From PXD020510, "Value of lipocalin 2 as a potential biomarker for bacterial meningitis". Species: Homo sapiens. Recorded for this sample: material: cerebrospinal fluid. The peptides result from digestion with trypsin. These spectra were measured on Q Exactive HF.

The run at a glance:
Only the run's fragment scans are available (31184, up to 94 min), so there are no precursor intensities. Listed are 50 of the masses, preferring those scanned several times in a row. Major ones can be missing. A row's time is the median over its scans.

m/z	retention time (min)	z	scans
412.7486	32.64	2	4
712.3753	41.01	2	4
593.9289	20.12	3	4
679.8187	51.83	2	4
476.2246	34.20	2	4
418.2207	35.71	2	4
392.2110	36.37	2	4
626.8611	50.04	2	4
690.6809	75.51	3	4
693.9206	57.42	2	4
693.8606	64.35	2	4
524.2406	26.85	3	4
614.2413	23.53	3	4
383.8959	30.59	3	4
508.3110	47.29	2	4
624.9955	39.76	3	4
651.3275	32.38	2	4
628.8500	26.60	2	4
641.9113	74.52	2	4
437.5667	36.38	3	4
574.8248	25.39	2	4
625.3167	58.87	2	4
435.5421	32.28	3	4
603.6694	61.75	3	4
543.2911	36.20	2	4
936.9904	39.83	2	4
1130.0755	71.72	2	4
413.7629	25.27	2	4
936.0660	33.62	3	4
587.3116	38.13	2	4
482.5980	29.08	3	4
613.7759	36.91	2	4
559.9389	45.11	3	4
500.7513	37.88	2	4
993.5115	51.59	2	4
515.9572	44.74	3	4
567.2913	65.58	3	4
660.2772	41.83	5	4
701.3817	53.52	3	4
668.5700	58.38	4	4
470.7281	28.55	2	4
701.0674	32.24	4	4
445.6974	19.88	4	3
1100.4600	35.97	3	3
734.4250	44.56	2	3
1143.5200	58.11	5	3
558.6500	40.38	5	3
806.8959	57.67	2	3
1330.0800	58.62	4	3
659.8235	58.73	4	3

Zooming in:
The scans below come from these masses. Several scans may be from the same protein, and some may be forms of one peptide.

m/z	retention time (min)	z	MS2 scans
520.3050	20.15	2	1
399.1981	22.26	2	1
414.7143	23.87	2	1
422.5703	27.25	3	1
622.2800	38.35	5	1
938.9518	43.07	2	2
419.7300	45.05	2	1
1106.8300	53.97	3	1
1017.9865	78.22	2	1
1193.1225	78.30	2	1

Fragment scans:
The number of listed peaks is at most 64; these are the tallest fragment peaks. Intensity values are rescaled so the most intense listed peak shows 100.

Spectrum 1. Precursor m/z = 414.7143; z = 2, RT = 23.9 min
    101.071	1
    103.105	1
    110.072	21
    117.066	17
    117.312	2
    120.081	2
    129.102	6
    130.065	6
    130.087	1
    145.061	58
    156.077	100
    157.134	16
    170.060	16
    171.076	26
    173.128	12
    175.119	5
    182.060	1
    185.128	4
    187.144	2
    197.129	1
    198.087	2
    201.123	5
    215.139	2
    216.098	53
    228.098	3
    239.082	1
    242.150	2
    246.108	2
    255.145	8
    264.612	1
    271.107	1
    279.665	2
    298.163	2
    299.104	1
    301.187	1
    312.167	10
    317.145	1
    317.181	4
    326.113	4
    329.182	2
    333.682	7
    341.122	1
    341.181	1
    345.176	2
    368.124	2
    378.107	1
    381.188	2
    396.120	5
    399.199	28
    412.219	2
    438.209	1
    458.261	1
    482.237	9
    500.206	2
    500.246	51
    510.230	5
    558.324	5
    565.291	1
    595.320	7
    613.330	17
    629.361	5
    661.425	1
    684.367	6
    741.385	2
Sequence: SGALHSEK - very likely
Annotated peaks: y4 500.246, y5 613.330, y6 684.367, y7 741.385, b2 145.061, b3 216.098, b4 329.182, y1-H2O 129.102, y1-NH3 130.087, y3-H2O 345.176, y4-H2O 482.237, y5-H2O 595.320, y5-H2O++ 298.163, y6-H2O++ 333.682, b3-H2O 198.087, a2 117.066, a4 301.187, internal-AL-CO 157.134, internal-AL 185.128, internal-GAL 242.150, Imm-H 110.072

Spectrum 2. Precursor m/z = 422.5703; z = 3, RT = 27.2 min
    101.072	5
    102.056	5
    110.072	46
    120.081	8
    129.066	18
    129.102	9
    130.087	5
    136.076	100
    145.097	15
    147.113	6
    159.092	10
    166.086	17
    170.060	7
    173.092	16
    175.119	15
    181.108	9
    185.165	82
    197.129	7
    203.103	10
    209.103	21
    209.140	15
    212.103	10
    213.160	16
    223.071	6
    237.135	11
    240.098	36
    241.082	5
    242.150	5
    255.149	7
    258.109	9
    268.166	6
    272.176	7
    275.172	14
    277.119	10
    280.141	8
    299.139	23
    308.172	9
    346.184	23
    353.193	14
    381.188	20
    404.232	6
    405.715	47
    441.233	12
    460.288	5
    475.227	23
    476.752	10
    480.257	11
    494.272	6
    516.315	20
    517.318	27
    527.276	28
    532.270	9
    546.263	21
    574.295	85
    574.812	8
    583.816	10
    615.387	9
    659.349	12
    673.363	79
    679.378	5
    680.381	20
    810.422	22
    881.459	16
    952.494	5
Sequence: VLTAAHVVEGNR - near certain
Annotated peaks: y1 175.119, y3 346.184, y4 475.227, y5 574.295, y6 673.363, y7 810.422, y7++ 405.715, y8 881.459, y8++ 441.233, y9 952.494, y9++ 476.752, y10++ 527.276, y11++ 583.816, b2 213.160, y11-H2O++ 574.812, a2 185.165, internal-TA-CO 145.097, internal-TA 173.092, internal-AH-CO 181.108, internal-AH 209.103, internal-HV-CO 209.140, internal-HV 237.135, internal-AAH 280.141, internal-AHV 308.172, internal-TAAH 381.188, Imm-E 102.056, Imm-H 110.072

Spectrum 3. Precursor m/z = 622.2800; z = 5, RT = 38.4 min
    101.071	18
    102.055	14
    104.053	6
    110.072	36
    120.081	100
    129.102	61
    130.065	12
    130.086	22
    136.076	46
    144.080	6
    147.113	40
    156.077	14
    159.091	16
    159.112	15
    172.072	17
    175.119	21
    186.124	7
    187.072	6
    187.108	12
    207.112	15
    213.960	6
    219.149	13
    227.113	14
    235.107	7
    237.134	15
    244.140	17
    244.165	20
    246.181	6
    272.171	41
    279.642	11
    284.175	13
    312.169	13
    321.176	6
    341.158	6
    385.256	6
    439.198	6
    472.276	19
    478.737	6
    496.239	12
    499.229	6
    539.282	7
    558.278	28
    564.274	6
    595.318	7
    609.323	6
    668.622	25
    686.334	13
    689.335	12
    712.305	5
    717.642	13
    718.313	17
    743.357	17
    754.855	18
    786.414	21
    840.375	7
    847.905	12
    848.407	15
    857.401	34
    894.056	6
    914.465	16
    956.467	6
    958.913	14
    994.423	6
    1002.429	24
Sequence: SRWQEGNVFSC[+119.0041]SVMHEALHNHYTQK - toss-up
Annotated peaks: y1 147.113, y4 539.282, y11++ 689.335, y12++ 754.855, y14++ 847.905, y15++ 958.913, y16++ 1002.429, y16+++ 668.622, y17+++ 717.642, b2 244.140, b4 558.278, b4++ 279.642, y1-H2O 129.102, y1-NH3 130.086, b2-NH3 227.113, b7-H2O 840.375, internal-SV-CO 159.112, internal-GN 172.072, internal-EG 187.072, internal-SV 187.108, internal-FS-CO 207.112, internal-FS 235.107, Imm-Q 101.071, Imm-E 102.055, Imm-M 104.053, Imm-H 110.072, Imm-F 120.081, Imm-Y 136.076, Imm-W 159.091, y14++ isotope 848.407

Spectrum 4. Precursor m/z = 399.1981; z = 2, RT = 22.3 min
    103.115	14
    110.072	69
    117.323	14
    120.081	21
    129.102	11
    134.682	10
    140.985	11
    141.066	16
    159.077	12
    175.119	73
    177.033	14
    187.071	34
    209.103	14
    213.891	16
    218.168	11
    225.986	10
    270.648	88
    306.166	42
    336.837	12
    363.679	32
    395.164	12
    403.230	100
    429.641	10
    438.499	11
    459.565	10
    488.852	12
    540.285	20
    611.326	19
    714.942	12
Sequence: ADAHLDR - near certain
Annotated peaks: y1 175.119, y3 403.230, y4 540.285, y4++ 270.648, y5 611.326, y5++ 306.166, y6++ 363.679, b2 187.071, b4 395.164, a2 159.077, internal-AH 209.103, Imm-H 110.072

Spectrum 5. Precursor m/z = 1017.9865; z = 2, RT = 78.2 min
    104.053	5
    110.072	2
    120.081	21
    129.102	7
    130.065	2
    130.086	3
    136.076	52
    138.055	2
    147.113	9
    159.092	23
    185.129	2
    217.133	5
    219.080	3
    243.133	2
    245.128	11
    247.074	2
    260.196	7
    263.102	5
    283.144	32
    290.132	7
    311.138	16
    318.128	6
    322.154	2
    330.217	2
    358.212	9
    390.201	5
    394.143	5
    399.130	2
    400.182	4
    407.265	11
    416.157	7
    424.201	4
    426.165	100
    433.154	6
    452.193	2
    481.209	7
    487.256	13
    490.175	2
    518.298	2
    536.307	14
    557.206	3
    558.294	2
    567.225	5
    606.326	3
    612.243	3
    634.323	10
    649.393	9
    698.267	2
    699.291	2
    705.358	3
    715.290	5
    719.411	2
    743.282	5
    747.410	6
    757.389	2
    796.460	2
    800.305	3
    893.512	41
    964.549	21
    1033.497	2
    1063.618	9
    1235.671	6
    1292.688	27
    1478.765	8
Sequence: YFDMWGGDVAPFIEFLK - near certain
Annotated peaks: y1 147.113, y2 260.196, y3 407.265, y4 536.307, y5 649.393, y6 796.460, y7 893.512, y8 964.549, y9 1063.618, y11 1235.671, y12 1292.688, y13 1478.765, b2 311.138, b3 426.165, b4 557.206, b5 743.282, b6 800.305, y1-H2O 129.102, y1-NH3 130.086, y4-H2O 518.298, a2 283.144, a5 715.290, internal-PF-CO 217.133, internal-DM-CO 219.080, internal-IE 243.133, internal-PF 245.128, internal-DM 247.074, internal-FD 263.102, internal-MW-CO 290.132, internal-MW 318.128, internal-PFI 358.212, internal-FIE 390.201, internal-FDM 394.143, internal-WGGD 416.157, internal-DMW 433.154, internal-PFIE 487.256, internal-DMWG 490.175, internal-PFIEF 634.323, internal-PFIEFL 747.410, Imm-M 104.053, Imm-F 120.081, Imm-Y 136.076, Imm-W 159.092

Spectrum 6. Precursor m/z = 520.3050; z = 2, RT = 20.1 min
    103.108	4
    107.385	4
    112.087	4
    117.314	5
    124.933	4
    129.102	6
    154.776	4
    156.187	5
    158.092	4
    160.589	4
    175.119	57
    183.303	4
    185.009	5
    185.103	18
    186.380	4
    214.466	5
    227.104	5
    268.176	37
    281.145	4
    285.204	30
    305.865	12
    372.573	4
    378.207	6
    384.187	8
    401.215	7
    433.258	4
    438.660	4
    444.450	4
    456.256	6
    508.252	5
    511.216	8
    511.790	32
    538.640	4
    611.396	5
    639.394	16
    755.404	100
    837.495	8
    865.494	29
Sequence: KRPSGIPER - very likely
Annotated peaks: y1 175.119, y3 401.215, y7 755.404, y7++ 378.207, y8++ 456.256, b2 285.204, b6 639.394, b8 865.494, y1-NH3 158.092, y3-NH3 384.187, b2-NH3 268.176, a6 611.396, a8 837.495, p-NH3++ 511.790, internal-PE 227.104, Imm-R-NH3 112.087

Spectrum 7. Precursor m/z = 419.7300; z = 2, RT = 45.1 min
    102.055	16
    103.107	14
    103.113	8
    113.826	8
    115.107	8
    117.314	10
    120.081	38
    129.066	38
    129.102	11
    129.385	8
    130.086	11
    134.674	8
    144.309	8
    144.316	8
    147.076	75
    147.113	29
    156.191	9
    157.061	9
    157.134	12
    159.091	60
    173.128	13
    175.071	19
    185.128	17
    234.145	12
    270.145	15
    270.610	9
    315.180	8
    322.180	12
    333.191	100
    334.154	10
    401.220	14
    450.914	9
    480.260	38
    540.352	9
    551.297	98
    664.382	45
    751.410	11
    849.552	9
Sequence: SSLAFWK - near certain
Annotated peaks: y1 147.113, y2 333.191, y3 480.260, y4 551.297, y5 664.382, y6 751.410, b2 175.071, y1-H2O 129.102, y1-NH3 130.086, y2-H2O 315.180, b2-H2O 157.061, b3-H2O 270.145, a2 147.076, internal-LA-CO 157.134, internal-LA 185.128, internal-FW 334.154, Imm-F 120.081, Imm-W 159.091

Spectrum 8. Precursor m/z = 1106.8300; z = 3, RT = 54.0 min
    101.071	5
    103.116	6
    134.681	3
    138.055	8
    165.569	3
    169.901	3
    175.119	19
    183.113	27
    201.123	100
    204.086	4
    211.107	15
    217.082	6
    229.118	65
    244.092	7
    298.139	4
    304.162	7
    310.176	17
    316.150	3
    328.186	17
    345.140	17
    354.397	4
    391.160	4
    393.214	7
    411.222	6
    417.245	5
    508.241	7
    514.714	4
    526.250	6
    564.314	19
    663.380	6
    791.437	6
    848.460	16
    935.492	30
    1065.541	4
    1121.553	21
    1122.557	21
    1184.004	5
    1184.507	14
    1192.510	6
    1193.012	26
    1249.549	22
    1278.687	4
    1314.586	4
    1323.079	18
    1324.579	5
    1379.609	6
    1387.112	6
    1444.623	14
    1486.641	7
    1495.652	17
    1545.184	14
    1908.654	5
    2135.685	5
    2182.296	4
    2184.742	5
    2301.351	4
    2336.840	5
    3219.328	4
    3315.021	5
Sequence: EVVTDQFLCSGTQEDESPCKGESGGAVFLER selected as M+1 - very likely
Annotated peaks: y1 175.119, y2 304.162, y3 417.245, y4 564.314, y5 663.380, y7 791.437, y8 848.460, y9 935.492, y11 1121.553, y28++ 1495.652, y29++ 1545.184, b2 229.118, b3 328.186, y23-H2O++ 1184.507, y25-H2O++ 1314.586, y28-H2O++ 1486.641, b2-H2O 211.107, b3-H2O 310.176, b4-H2O 411.222, b5-H2O 526.250, a2 201.123, internal-TD 217.082, internal-DQ 244.092, internal-VTD-H2O 298.139, internal-VTD 316.150, internal-TDQ 345.140, internal-DQF 391.160, Imm-Q 101.071, y11 isotope 1122.557

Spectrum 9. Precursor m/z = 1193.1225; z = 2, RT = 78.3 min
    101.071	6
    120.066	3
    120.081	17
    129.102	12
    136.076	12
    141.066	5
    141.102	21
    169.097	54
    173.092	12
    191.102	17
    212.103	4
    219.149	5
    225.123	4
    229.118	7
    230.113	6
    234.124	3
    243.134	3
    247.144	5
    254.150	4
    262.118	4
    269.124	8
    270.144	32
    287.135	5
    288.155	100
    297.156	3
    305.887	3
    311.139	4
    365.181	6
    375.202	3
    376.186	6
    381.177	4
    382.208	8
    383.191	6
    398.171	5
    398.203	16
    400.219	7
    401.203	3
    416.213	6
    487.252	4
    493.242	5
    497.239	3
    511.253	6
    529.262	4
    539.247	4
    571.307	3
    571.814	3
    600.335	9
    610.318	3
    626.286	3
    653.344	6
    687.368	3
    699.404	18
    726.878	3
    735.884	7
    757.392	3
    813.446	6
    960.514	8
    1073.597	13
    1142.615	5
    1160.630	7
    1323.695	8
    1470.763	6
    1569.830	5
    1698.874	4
Sequence: KAGTELVNFLSYFVELGTQPAT - near certain
Annotated peaks: y1 120.066, y2 191.102, y3 288.155, y4 416.213, y7 687.368, b5 487.252, b6 600.335, b7 699.404, b8 813.446, b9 960.514, b10 1073.597, b11 1160.630, b12 1323.695, b13 1470.763, b13++ 735.884, b14 1569.830, b15 1698.874, y2-H2O 173.092, y3-H2O 270.144, y4-H2O 398.203, b11-H2O 1142.615, b11-H2O++ 571.814, b12-H2O++ 653.344, b13-H2O++ 726.878, internal-PA-CO 141.102, internal-PA 169.097, internal-TQ-H2O 212.103, internal-FV-CO 219.149, internal-EL-H2O 225.123, internal-VE 229.118, internal-TQ 230.113, internal-NF-CO 234.124, internal-EL 243.134, internal-FV 247.144, internal-NF 262.118, internal-GTQ-H2O 269.124, internal-GTQ 287.135, internal-QPA 297.156, internal-YF 311.139, internal-NFL 375.202, internal-FVE 376.186, internal-SYF 398.171, internal-LGTQ 400.219, internal-GTEL 401.203, internal-SYFV 497.239, internal-FLSY 511.253, internal-YFVE 539.247, Imm-Q 101.071, Imm-F 120.081, Imm-Y 136.076

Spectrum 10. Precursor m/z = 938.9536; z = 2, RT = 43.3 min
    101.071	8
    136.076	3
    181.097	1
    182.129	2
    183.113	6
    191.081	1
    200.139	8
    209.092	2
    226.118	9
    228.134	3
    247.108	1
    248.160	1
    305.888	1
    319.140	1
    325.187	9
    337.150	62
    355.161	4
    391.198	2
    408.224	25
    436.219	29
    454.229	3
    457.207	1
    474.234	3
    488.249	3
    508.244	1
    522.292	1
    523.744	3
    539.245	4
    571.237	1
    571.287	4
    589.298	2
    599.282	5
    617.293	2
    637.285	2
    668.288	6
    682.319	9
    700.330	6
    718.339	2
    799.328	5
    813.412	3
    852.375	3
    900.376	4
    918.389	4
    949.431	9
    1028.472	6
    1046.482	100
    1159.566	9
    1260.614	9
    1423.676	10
Sequence: EPQVYTLPPSQEEMTK - near certain
Annotated peaks: y2 248.160, y4 508.244, y5 637.285, y7 852.375, y8 949.431, y9 1046.482, y9++ 523.744, y10 1159.566, y11 1260.614, y12 1423.676, b3 355.161, b4 454.229, b5 617.293, b6 718.339, y9-H2O 1028.472, y10-H2O++ 571.287, b2-H2O 209.092, b3-H2O 337.150, b4-H2O 436.219, b5-H2O 599.282, b6-H2O 700.330, b7-H2O 813.412, a5 589.298, internal-QV-CO 200.139, internal-PQ 226.118, internal-QV 228.134, internal-PQV 325.187, internal-QVY 391.198, internal-PQVY 488.249, internal-PPSQE 539.245, internal-PSQEE 571.237, internal-PPSQEE 668.288, Imm-Q 101.071, Imm-Y 136.076

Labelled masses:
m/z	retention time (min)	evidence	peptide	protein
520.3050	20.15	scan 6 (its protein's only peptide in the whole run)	KRPSGIPER	IGLV3-10 (or a close relative) (rests on one peptide)
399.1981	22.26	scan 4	ADAHLDR	HRG
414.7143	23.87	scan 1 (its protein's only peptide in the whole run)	SGALHSEK	AGRN (rests on one peptide)
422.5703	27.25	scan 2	VLTAAHVVEGNR	C1S
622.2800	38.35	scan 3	SRWQEGNVFSC[+119.0041]SVMHEALHNHYTQK (only a guess)	IGHG4, if the peptide is right
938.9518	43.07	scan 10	EPQVYTLPPSQEEMTK	IGHG4
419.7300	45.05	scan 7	SSLAFWK	APOH
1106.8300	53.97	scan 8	EVVTDQFLCSGTQEDESPCKGESGGAVFLER selected as M+1	C2
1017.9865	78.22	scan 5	YFDMWGGDVAPFIEFLK	FAM3C
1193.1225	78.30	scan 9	KAGTELVNFLSYFVELGTQPAT	APOA2